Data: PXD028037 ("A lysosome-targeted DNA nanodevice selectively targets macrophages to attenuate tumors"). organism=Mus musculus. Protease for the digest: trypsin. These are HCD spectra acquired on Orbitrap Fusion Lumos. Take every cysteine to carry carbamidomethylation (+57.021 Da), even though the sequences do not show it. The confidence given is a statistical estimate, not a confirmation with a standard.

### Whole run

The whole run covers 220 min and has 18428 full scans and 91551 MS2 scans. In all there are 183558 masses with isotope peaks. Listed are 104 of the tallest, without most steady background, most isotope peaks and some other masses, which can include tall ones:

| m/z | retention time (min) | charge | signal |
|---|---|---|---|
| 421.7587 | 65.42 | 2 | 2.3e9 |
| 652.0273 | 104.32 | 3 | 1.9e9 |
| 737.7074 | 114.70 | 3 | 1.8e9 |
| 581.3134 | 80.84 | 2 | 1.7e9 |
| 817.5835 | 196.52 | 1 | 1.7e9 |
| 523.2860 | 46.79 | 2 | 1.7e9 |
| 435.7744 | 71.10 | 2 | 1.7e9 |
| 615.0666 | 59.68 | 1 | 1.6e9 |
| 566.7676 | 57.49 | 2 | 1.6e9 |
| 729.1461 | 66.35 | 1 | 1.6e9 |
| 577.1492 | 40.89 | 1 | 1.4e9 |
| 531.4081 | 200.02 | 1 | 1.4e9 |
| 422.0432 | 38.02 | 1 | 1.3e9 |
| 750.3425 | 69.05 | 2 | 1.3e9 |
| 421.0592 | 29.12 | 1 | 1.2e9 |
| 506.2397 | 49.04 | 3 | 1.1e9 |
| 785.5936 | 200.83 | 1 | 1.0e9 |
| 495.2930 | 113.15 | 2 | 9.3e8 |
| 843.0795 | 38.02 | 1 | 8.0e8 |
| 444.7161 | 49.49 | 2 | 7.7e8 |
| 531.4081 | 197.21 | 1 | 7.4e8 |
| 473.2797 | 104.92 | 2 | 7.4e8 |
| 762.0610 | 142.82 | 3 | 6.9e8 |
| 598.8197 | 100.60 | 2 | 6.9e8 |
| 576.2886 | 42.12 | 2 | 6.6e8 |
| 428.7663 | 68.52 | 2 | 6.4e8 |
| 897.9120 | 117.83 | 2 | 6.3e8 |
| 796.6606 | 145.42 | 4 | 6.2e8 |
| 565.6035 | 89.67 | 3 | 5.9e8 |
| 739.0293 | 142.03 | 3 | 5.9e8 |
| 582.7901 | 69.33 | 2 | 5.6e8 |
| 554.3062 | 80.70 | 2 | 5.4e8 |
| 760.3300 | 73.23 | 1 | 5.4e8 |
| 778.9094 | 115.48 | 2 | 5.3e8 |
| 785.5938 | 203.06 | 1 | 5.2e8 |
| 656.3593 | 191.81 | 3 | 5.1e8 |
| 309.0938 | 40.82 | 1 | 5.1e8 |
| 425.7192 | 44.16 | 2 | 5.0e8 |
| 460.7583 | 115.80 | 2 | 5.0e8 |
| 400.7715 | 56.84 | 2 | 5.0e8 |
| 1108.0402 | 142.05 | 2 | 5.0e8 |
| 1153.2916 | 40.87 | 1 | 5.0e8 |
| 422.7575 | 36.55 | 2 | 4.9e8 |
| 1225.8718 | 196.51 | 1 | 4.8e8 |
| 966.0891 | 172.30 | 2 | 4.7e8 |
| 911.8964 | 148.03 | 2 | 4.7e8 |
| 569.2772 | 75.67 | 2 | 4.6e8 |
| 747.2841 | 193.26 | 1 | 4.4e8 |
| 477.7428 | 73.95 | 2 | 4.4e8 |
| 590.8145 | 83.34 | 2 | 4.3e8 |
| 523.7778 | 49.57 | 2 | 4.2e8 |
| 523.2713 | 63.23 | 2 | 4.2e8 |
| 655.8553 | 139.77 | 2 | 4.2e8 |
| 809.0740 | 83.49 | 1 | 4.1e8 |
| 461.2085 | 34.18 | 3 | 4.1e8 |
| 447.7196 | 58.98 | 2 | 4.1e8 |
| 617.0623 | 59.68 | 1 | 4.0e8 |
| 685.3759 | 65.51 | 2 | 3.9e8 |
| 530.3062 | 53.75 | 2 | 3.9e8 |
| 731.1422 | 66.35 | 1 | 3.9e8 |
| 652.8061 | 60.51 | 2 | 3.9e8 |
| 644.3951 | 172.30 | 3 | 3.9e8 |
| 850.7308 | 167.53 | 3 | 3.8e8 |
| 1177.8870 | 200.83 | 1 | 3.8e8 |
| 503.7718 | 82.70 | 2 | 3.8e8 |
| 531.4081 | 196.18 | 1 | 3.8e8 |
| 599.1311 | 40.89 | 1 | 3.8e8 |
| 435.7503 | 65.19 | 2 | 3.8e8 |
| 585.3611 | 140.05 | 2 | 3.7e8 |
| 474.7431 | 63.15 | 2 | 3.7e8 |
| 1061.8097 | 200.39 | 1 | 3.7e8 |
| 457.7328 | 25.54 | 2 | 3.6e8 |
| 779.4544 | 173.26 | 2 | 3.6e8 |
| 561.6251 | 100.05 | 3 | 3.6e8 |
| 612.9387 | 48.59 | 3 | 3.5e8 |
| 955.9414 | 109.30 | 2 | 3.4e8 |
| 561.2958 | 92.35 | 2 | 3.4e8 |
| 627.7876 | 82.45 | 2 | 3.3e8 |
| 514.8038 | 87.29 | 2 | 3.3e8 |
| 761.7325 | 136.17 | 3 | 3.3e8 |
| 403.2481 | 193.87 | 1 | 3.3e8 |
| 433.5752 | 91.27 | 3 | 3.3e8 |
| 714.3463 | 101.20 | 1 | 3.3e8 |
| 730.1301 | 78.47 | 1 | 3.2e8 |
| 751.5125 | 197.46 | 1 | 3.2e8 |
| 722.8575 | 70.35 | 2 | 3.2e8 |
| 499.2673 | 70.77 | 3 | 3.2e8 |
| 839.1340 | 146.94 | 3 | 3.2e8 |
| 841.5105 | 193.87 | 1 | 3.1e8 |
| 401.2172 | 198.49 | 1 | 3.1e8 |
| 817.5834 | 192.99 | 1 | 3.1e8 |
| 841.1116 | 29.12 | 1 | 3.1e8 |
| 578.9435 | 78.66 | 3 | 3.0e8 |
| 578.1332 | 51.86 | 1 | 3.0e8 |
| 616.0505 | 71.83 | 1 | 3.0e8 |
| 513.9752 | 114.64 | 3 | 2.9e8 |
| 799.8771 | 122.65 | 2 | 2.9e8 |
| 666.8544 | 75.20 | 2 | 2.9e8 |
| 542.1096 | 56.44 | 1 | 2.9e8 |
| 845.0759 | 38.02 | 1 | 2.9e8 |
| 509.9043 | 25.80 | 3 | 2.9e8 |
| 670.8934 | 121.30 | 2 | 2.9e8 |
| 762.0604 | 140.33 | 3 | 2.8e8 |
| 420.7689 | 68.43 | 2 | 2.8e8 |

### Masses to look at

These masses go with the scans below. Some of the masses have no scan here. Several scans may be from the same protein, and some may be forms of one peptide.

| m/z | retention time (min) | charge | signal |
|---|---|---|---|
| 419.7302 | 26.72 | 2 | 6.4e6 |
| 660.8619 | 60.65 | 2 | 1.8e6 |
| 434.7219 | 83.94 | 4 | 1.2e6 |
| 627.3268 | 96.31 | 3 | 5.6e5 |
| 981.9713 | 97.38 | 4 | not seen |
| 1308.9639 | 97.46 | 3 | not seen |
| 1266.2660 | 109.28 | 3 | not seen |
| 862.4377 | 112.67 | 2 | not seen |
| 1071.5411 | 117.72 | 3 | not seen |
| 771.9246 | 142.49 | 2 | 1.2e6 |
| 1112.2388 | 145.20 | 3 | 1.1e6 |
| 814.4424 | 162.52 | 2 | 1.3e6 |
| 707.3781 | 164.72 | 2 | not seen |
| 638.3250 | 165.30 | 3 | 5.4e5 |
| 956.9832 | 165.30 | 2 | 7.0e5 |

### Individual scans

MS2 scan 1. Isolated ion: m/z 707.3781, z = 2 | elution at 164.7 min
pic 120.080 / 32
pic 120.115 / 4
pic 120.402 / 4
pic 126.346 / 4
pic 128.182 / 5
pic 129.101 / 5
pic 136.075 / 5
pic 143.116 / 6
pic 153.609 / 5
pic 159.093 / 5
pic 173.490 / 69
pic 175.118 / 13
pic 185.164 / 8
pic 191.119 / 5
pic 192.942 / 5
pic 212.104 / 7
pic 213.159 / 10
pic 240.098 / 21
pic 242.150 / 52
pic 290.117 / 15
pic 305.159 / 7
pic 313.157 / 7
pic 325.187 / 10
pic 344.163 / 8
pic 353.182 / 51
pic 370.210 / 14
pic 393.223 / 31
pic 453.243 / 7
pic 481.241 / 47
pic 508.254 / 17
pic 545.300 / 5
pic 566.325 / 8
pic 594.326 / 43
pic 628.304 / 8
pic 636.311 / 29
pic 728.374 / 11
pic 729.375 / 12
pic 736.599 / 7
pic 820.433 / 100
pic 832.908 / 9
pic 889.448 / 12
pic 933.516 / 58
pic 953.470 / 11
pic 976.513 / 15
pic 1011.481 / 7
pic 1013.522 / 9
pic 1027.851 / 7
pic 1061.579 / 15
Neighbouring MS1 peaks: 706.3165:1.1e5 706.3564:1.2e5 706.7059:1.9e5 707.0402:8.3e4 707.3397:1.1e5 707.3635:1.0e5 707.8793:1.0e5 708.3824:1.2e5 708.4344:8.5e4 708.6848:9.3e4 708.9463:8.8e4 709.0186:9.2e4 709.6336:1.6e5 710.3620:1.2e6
Marked peaks: y1 at 175.118; y3 at 393.223; y4 at 508.254; y5 at 636.311; y7 at 820.433; y8 at 933.516; y9 at 1061.579; b2 at 240.098; b3 at 353.182; b4 at 481.241; b5 at 594.326; y2-NH3 at 305.159; a2 at 212.104; a3 at 325.187; int QL at 242.150; int QLQ at 370.210; imm F at 120.080
Candidate peptides: {"[Gln->pyro-Glu]-QQLQLLAQDAFR": "very high"}
Source protein: Death domain-associated protein 6 (Daxx, O35613)

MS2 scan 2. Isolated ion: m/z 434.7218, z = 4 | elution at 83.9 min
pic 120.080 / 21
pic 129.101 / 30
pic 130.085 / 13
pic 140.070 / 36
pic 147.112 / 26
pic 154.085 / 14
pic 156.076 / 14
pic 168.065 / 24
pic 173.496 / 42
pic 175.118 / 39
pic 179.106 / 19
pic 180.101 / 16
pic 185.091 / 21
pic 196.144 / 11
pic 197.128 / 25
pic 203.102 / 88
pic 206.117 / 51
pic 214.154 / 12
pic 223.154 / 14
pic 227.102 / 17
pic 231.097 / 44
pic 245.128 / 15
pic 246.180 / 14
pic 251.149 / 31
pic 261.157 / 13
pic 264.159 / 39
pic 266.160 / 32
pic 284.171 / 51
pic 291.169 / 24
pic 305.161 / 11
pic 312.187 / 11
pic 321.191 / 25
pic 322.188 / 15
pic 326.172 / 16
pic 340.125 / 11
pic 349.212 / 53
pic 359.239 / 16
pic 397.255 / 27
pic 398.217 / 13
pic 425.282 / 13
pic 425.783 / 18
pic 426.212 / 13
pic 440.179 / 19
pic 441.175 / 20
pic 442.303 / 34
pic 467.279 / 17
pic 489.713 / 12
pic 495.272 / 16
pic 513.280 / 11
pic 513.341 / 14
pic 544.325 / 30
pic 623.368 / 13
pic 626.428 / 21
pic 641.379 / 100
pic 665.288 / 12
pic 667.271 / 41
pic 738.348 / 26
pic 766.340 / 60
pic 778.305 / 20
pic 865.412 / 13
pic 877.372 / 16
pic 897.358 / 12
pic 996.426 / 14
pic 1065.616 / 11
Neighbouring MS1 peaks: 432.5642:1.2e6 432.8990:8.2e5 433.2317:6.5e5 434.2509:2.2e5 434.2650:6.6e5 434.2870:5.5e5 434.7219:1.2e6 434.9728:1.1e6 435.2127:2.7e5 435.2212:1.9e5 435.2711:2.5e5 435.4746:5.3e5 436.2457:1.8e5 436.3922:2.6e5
Marked peaks: y1 at 147.112; y2 at 284.171; y3 at 397.255; y4 at 544.325; y5 at 641.379; y5 2+ at 321.191; y9 at 1065.616; b2 at 231.097; b8 at 897.358; b9 at 996.426; y1-H2O at 129.101; y1-NH3 at 130.085; y2-H2O at 266.160; b8-H2O 2+ at 440.179; b9-H2O 2+ at 489.713; a2 at 203.102; int PEV at 326.172; int SDH at 340.125; int FLH at 398.217; int TSDH at 441.175; int PFLH at 495.272; imm F at 120.080
Candidate peptides: {"TETSDHPEVVPFLHK": "very high"}
Source protein: Death domain-associated protein 6 (Daxx, O35613)

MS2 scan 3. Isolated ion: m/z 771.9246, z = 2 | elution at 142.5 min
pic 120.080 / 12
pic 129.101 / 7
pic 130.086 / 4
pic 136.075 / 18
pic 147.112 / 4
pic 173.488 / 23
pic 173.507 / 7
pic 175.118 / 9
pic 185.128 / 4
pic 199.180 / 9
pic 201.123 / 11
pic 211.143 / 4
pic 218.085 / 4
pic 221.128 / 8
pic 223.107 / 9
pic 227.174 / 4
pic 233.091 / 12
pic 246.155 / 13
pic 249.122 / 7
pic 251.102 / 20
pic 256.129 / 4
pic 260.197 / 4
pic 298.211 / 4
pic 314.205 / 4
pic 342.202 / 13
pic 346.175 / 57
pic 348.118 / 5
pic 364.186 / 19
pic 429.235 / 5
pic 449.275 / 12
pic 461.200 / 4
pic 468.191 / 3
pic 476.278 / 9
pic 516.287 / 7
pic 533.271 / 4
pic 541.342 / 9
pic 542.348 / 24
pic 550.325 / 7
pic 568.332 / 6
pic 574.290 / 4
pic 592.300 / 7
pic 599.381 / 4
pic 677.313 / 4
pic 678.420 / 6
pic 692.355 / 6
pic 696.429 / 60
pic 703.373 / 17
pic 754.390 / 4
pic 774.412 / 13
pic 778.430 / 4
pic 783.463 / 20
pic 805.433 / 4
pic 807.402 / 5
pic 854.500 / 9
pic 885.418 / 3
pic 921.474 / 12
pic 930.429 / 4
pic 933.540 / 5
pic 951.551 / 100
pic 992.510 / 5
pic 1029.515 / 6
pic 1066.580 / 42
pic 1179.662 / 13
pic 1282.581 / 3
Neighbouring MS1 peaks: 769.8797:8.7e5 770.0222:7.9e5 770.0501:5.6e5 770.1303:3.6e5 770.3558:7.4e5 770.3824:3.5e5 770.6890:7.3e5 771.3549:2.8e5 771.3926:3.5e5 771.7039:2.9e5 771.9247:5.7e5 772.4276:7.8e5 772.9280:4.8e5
Marked peaks: y1 at 147.112; y2 at 260.197; y5 at 599.381; y6 at 696.429; y7 at 783.463; y8 at 854.500; y9 at 951.551; y9 2+ at 476.278; y10 at 1066.580; y11 at 1179.662; b2 at 251.102; b3 at 364.186; b5 at 592.300; y1-H2O at 129.101; y1-NH3 at 130.086; y6-H2O at 678.420; y9-H2O at 933.540; b2-H2O at 233.091; b3-H2O at 346.175; b5-H2O at 574.290; a2 at 223.107; int LI-CO at 199.180; int SL at 201.123; int LI at 227.174; int PAS at 256.129; int SLI at 314.205; int LID at 342.202; int SLID at 429.235; int PPELL at 550.325; imm Y at 136.075
Candidate peptides: {"YSLIDPASPPELLK": "very high"}
Source protein: CAP-Gly domain-containing linker protein 2 (Clip2, Q9Z0H8)

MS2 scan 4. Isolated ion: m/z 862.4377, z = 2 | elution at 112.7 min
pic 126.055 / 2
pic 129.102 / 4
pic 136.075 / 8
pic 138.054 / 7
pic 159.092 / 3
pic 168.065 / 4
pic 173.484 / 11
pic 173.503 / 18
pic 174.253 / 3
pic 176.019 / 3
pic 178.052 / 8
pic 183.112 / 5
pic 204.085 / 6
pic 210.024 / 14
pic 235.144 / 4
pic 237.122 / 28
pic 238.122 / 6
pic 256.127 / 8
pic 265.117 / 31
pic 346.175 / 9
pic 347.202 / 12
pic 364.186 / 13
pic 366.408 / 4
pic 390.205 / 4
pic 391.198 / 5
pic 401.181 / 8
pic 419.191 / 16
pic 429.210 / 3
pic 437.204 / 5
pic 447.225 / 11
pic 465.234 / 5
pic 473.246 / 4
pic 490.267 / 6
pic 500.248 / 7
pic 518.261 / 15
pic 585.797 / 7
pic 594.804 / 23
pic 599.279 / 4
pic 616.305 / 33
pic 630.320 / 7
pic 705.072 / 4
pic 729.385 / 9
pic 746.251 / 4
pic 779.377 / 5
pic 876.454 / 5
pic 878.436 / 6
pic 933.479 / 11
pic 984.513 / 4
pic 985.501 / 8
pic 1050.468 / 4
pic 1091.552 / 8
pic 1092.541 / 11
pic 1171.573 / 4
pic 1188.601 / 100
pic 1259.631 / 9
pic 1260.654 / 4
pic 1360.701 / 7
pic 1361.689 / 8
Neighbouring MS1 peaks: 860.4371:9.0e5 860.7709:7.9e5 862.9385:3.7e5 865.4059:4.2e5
Marked peaks: y3 at 347.202; y6 at 616.305; y7 at 729.385; y8 at 876.454; y9 at 933.479; y11 at 1091.552; y12 at 1188.601; y12 2+ at 594.804; y13 at 1259.631; y13 2+ at 630.320; y14 at 1360.701; b2 at 265.117; b3 at 364.186; b4 at 465.234; y6-NH3 at 599.279; y12-NH3 at 1171.573; y12-H2O 2+ at 585.797; b3-H2O at 346.175; b4-H2O at 447.225; b5-H2O at 518.261; a2 at 237.122; int PGT at 256.127; imm Y at 136.075
Candidate peptides: {"TYVTAPGTGFLPGDTAR": "very high"}
Source protein: tRNA N6-adenosine threonylcarbamoyltransferase (Osgep, Q8BWU5)

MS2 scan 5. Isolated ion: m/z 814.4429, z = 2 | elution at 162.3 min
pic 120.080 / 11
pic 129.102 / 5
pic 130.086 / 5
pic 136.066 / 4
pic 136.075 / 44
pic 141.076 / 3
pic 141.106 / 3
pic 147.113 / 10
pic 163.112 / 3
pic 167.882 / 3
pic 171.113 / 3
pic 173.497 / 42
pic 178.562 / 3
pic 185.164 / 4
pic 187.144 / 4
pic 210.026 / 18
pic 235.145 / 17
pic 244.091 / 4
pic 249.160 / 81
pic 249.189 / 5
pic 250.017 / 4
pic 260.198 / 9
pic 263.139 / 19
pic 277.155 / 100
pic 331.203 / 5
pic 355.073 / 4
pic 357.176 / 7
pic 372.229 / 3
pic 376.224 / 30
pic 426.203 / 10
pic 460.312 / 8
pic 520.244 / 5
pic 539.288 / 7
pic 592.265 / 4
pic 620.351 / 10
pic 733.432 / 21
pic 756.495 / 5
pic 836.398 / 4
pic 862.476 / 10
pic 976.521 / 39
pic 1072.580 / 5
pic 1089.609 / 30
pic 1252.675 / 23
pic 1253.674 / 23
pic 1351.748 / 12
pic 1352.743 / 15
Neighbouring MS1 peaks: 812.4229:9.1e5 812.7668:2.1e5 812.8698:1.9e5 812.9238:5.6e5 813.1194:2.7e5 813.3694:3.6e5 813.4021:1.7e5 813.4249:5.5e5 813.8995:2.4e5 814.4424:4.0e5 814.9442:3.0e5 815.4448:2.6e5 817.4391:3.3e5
Marked peaks: y1 at 147.113; y2 at 260.198; y4 at 460.312; y5 at 620.351; y6 at 733.432; y7 at 862.476; y8 at 976.521; y9 at 1089.609; y10 at 1252.675; y11 at 1351.748; b2 at 277.155; b3 at 376.224; b4 at 539.288; y1-H2O at 129.102; y1-NH3 at 130.086; y9-NH3 at 1072.580; a2 at 249.160; int YV-CO at 235.145; int YV at 263.139; int INE at 357.176; int YVY at 426.203; int YINE at 520.244; imm Y at 136.075; y10 iso1 at 1253.674; y11 iso1 at 1352.743
Candidate peptides: {"IYVYINELCTVLK": "very high"}
Source protein: Death domain-associated protein 6 (Daxx, O35613)

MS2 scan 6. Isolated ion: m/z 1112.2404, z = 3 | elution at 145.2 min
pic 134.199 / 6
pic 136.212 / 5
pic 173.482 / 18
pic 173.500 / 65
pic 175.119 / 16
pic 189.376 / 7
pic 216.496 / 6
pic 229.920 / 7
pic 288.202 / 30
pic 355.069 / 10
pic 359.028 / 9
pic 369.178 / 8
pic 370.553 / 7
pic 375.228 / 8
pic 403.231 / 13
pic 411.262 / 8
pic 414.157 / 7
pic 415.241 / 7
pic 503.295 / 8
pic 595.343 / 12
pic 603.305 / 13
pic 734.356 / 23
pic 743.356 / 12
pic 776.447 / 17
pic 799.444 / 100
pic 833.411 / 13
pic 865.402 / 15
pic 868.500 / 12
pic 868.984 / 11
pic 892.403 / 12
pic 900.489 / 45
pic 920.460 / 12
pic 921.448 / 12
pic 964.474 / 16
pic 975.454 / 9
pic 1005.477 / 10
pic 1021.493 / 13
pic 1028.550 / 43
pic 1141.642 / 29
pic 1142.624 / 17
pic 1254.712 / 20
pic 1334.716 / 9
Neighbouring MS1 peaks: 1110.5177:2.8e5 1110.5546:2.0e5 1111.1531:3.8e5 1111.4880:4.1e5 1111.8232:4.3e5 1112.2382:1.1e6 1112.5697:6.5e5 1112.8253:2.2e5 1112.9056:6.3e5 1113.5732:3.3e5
Marked peaks: y1 at 175.119; y2 at 288.202; y3 at 375.228; y4 at 503.295; y7 at 799.444; y8 at 900.489; y9 at 1028.550; y10 at 1141.642; y11 at 1254.712; y14 2+ at 776.447; y16 2+ at 868.500; b8 at 865.402; b9 at 964.474; b17 2+ at 892.403; b19-H2O 2+ at 975.454; int SPSP at 369.178; int PSLL at 411.262; int PSPSLL at 595.343
Candidate peptides: {"VDSPSHELVTSSLCSPSPSLLLQTPQAQSLR": "high"}
Source protein: Death domain-associated protein 6 (Daxx, O35613)

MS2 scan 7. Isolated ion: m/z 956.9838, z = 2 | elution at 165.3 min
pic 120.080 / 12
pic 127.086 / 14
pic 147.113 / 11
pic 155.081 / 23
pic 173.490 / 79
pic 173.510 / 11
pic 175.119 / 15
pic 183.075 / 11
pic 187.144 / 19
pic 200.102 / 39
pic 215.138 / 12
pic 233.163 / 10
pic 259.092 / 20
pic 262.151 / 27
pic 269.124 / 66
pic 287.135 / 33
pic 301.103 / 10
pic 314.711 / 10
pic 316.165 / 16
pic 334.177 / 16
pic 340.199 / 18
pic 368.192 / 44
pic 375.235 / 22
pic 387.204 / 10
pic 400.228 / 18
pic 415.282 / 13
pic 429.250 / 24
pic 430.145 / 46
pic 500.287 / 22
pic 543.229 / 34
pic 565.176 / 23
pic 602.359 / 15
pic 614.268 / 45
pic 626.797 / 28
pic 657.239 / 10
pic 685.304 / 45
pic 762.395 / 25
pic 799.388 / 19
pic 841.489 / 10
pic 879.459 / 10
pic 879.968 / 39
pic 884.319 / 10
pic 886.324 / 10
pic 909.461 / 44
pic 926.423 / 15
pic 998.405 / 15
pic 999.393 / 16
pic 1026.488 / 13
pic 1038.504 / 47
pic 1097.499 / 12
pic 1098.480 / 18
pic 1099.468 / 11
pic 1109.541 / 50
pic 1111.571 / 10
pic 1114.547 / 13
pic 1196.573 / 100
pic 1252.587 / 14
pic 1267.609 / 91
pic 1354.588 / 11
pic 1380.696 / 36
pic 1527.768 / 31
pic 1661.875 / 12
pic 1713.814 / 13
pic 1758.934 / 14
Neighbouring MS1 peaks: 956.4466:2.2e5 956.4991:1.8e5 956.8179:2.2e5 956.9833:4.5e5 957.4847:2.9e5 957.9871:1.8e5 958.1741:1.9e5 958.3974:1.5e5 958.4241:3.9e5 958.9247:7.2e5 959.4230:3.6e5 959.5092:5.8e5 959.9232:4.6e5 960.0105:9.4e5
Marked peaks: y1 at 175.119; y2 at 262.151; y3 at 375.235; y5 at 602.359; y6 at 762.395; y7 at 909.461; y8 at 1038.504; y9 at 1109.541; y10 at 1196.573; y11 at 1267.609; y12 at 1380.696; y13 at 1527.768; b2 at 200.102; b3 at 287.135; b2-NH3 at 183.075; b3-H2O at 269.124; b4-H2O at 368.192; int SVF-H2O at 316.165; int SVF at 334.177; imm F at 120.080
Candidate peptides: {"AQSVFLASAEFCNILSR": "very high"}
Source protein: Death domain-associated protein 6 (Daxx, O35613)

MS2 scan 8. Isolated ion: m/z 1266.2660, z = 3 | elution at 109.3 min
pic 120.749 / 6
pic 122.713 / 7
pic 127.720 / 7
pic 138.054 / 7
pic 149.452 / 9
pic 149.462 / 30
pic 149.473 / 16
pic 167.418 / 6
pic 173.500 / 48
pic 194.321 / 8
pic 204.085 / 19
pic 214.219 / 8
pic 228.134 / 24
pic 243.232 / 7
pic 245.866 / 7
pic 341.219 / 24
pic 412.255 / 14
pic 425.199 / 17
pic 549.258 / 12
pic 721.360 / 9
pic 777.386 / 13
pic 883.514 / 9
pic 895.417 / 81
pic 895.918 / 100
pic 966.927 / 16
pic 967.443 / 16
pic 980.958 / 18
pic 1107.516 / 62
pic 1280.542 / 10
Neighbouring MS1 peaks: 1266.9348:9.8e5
Marked peaks: y5 at 549.258; y7 at 721.360; y17 2+ at 895.417; y21 2+ at 1107.516; b2 at 228.134; b3 at 341.219; b4 at 412.255; y17 2+ iso1 at 895.918
Candidate peptides: {"LNLAPAASTTSEASGPNPPTEPPSDLTNTENTASEASR isolated at M+1": "low"}
Source protein: Death domain-associated protein 6 (Daxx, O35613), if the peptide is right

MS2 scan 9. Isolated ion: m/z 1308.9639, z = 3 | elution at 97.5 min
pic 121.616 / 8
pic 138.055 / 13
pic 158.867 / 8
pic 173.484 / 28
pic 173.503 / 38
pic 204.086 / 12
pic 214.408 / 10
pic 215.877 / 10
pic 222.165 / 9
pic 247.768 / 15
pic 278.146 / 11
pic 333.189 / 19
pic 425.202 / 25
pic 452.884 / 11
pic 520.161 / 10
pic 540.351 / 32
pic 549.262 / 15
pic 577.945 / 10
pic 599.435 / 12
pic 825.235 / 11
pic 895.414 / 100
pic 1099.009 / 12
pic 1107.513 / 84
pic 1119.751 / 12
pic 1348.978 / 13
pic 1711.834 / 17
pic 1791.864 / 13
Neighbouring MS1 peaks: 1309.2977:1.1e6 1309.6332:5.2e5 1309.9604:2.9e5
Marked peaks: y3 at 333.189; y5 at 549.262; y17 2+ at 895.414; y21 2+ at 1107.513; b5 at 540.351; y21-NH3 2+ at 1099.009; int PPTE at 425.202
Candidate peptides: {"KLNLAPAASTTSEASGPNPPTEPPSDLTNTENTASEASR isolated at M+1": "low"}
Source protein: Death domain-associated protein 6 (Daxx, O35613), if the peptide is right

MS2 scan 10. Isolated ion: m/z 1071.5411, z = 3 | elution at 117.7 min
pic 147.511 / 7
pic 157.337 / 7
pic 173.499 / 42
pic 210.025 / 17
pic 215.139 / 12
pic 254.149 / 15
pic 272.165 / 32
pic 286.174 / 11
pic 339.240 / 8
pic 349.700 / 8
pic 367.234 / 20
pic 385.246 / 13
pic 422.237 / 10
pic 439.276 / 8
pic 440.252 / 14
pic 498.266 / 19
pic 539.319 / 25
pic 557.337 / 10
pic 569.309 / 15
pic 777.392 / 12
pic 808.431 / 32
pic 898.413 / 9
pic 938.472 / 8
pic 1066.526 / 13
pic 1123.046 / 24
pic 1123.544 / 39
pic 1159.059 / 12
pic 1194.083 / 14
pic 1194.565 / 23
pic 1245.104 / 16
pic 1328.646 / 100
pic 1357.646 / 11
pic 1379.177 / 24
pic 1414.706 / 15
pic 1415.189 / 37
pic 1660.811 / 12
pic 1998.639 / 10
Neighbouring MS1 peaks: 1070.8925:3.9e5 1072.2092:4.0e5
Marked peaks: none
Candidate peptides: not identified

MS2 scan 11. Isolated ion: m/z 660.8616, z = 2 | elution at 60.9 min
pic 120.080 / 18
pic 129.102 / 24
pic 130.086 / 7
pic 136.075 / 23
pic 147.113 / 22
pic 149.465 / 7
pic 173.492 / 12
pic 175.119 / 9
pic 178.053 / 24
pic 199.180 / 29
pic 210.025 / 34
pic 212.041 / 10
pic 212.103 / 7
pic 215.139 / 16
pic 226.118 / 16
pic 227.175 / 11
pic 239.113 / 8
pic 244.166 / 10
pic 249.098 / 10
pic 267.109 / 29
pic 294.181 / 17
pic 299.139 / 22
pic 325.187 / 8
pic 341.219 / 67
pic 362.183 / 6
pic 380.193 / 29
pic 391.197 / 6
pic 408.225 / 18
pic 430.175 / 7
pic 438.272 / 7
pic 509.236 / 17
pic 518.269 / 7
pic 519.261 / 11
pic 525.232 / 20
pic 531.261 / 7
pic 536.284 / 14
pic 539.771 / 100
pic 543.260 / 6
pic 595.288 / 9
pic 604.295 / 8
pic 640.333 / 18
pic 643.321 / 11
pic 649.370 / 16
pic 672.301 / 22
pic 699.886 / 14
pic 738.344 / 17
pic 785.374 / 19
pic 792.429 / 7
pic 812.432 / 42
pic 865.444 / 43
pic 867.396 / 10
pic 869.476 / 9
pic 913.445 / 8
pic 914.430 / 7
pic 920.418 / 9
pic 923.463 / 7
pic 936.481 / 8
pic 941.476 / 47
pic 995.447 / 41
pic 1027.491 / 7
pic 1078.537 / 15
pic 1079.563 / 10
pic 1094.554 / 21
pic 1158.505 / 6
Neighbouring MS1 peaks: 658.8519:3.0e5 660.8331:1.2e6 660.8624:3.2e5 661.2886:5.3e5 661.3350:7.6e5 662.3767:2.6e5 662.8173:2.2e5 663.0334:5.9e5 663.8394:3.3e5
Marked peaks: y1 at 147.113; y2 at 244.166; y3 at 341.219; y6 at 640.333; y8 at 865.444; y9 at 936.481; y10 2+ at 519.261; y11 at 1094.554; b2 at 227.175; y1-H2O at 129.102; y1-NH3 at 130.086; b5-H2O at 438.272; a2 at 199.180; int PQPSD at 525.232
Candidate peptides: {"LLGTAPQPSDPPK": "very high"}
Source protein: a variant or close relative of Death domain-associated protein 6 (Daxx, O35613)

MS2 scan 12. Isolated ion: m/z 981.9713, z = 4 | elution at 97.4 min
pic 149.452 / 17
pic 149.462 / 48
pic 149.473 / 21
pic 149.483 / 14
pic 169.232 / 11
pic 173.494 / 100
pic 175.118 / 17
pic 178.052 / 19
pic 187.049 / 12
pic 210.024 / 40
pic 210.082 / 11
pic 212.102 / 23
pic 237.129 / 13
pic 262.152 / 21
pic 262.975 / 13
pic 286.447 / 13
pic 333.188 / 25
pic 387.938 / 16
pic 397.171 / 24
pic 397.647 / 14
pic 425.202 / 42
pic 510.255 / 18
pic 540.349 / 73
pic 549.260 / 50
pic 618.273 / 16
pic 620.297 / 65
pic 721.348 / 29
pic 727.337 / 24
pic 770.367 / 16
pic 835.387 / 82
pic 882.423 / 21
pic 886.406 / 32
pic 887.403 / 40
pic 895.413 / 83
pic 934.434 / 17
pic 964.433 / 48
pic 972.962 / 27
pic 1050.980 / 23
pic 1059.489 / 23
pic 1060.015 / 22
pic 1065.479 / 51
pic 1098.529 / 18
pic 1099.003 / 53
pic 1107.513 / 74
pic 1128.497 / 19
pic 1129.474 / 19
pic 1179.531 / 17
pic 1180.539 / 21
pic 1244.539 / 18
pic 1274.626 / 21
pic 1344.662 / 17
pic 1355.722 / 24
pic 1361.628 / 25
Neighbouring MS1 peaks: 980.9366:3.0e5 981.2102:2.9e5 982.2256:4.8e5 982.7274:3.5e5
Marked peaks: y1 at 175.118; y2 at 262.152; y3 at 333.188; y5 at 549.260; y6 at 620.297; y7 at 721.348; y8 at 835.387; y9 at 964.433; y10 at 1065.479; y11 at 1179.531; y17 2+ at 895.413; y21 2+ at 1107.513; b5 at 540.349; b14 at 1355.722; y17-H2O 2+ at 886.406; y21-NH3 2+ at 1099.003; b22-NH3 2+ at 1060.015; int PPSD at 397.171; int PPTE at 425.202; int PPSDL at 510.255; y11 iso1 at 1180.539
Candidate peptides: {"KLNLAPAASTTSEASGPN[Deamidated]PPTEPPSDLTNTENTASEASR": "moderate", "KLNLAPAASTTSEASGPNPPTEPPSDLTNTENTASEASR isolated at M+1": "very low"}
Source protein: Death domain-associated protein 6 (Daxx, O35613)

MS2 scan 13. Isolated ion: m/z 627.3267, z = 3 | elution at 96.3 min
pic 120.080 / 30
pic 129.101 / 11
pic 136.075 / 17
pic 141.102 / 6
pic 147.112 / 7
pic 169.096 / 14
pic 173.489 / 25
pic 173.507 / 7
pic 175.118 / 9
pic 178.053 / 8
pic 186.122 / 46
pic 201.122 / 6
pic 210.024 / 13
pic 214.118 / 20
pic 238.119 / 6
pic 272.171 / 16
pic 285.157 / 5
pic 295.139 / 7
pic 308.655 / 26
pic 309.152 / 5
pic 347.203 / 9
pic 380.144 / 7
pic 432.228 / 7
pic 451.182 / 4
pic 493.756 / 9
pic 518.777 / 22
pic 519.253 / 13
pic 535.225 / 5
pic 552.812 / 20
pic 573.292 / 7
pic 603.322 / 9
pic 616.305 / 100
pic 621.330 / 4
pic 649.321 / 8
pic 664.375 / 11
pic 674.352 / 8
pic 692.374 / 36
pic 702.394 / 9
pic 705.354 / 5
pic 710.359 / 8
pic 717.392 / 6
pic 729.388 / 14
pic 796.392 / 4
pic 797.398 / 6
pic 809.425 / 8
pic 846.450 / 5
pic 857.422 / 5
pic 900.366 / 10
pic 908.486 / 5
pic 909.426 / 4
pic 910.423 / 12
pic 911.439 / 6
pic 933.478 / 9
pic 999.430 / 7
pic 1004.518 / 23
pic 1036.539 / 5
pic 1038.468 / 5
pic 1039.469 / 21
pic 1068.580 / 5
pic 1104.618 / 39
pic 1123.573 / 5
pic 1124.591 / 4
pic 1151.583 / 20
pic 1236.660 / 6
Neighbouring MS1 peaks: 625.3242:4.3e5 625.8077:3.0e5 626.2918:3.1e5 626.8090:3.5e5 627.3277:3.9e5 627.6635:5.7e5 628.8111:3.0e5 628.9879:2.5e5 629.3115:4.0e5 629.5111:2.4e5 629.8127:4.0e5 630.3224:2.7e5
Compared with scan 4, the neutral mass is about 156.10 Da heavier. Recurring here: scan 4's y3, y6, y7 and y9. Shifted by that mass: scan 4's b4 to 621.330 (b5 here).
Marked peaks: y1 at 175.118; y3 at 347.203; y5 at 519.253; y6 at 616.305; y6 2+ at 308.655; y7 at 729.388; y9 at 933.478; b5 at 621.330; b6 at 692.374; b8 at 846.450; b10 at 1004.518; b11 at 1151.583; b5-H2O at 603.322; b6-H2O at 674.352; b10-H2O 2+ at 493.756; a6 at 664.375; int AP-CO at 141.102; int AP at 169.096; int VT at 201.122; imm F at 120.080; imm Y at 136.075
Candidate peptides: {"RTYVTAPGTGFLPGDTAR": "very high"}
Source protein: tRNA N6-adenosine threonylcarbamoyltransferase (Osgep, Q8BWU5)

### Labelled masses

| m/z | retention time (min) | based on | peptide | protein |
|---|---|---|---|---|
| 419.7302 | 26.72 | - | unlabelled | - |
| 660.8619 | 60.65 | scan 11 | LLGTAPQPSDPPK | a variant or close relative of Daxx |
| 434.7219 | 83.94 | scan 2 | TETSDHPEVVPFLHK | Daxx |
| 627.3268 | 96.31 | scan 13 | RTYVTAPGTGFLPGDTAR | Osgep |
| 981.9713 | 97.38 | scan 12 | KLNLAPAASTTSEASGPN[Deamidated]PPTEPPSDLTNTENTASEASR (uncertain) | Daxx |
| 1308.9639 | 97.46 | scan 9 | KLNLAPAASTTSEASGPNPPTEPPSDLTNTENTASEASR isolated at M+1 (uncertain) | Daxx, if the peptide is right |
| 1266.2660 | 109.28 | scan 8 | LNLAPAASTTSEASGPNPPTEPPSDLTNTENTASEASR isolated at M+1 (uncertain) | Daxx, if the peptide is right |
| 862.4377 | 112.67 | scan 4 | TYVTAPGTGFLPGDTAR | Osgep |
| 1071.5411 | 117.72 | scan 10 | unlabelled | - |
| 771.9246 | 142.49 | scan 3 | YSLIDPASPPELLK | Clip2 |
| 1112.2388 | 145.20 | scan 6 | VDSPSHELVTSSLCSPSPSLLLQTPQAQSLR | Daxx |
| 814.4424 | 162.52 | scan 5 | IYVYINELCTVLK | Daxx |
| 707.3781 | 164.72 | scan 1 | [Gln->pyro-Glu]-QQLQLLAQDAFR | Daxx |
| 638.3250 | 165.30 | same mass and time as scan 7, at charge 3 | AQSVFLASAEFCNILSR | Daxx |
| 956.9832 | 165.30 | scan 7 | AQSVFLASAEFCNILSR | Daxx |

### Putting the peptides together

- Scans 1, 2, 5, 6, 7, 11 and 12: 7 peptides of Death domain-associated protein 6 (Daxx, O35613) or of its close relatives. Scans 8 and 9 may belong here too.
- Scans 4 and 13: 2 peptides of tRNA N6-adenosine threonylcarbamoyltransferase (Osgep, Q8BWU5). These scans cover residues 30-47 of its 335 residues.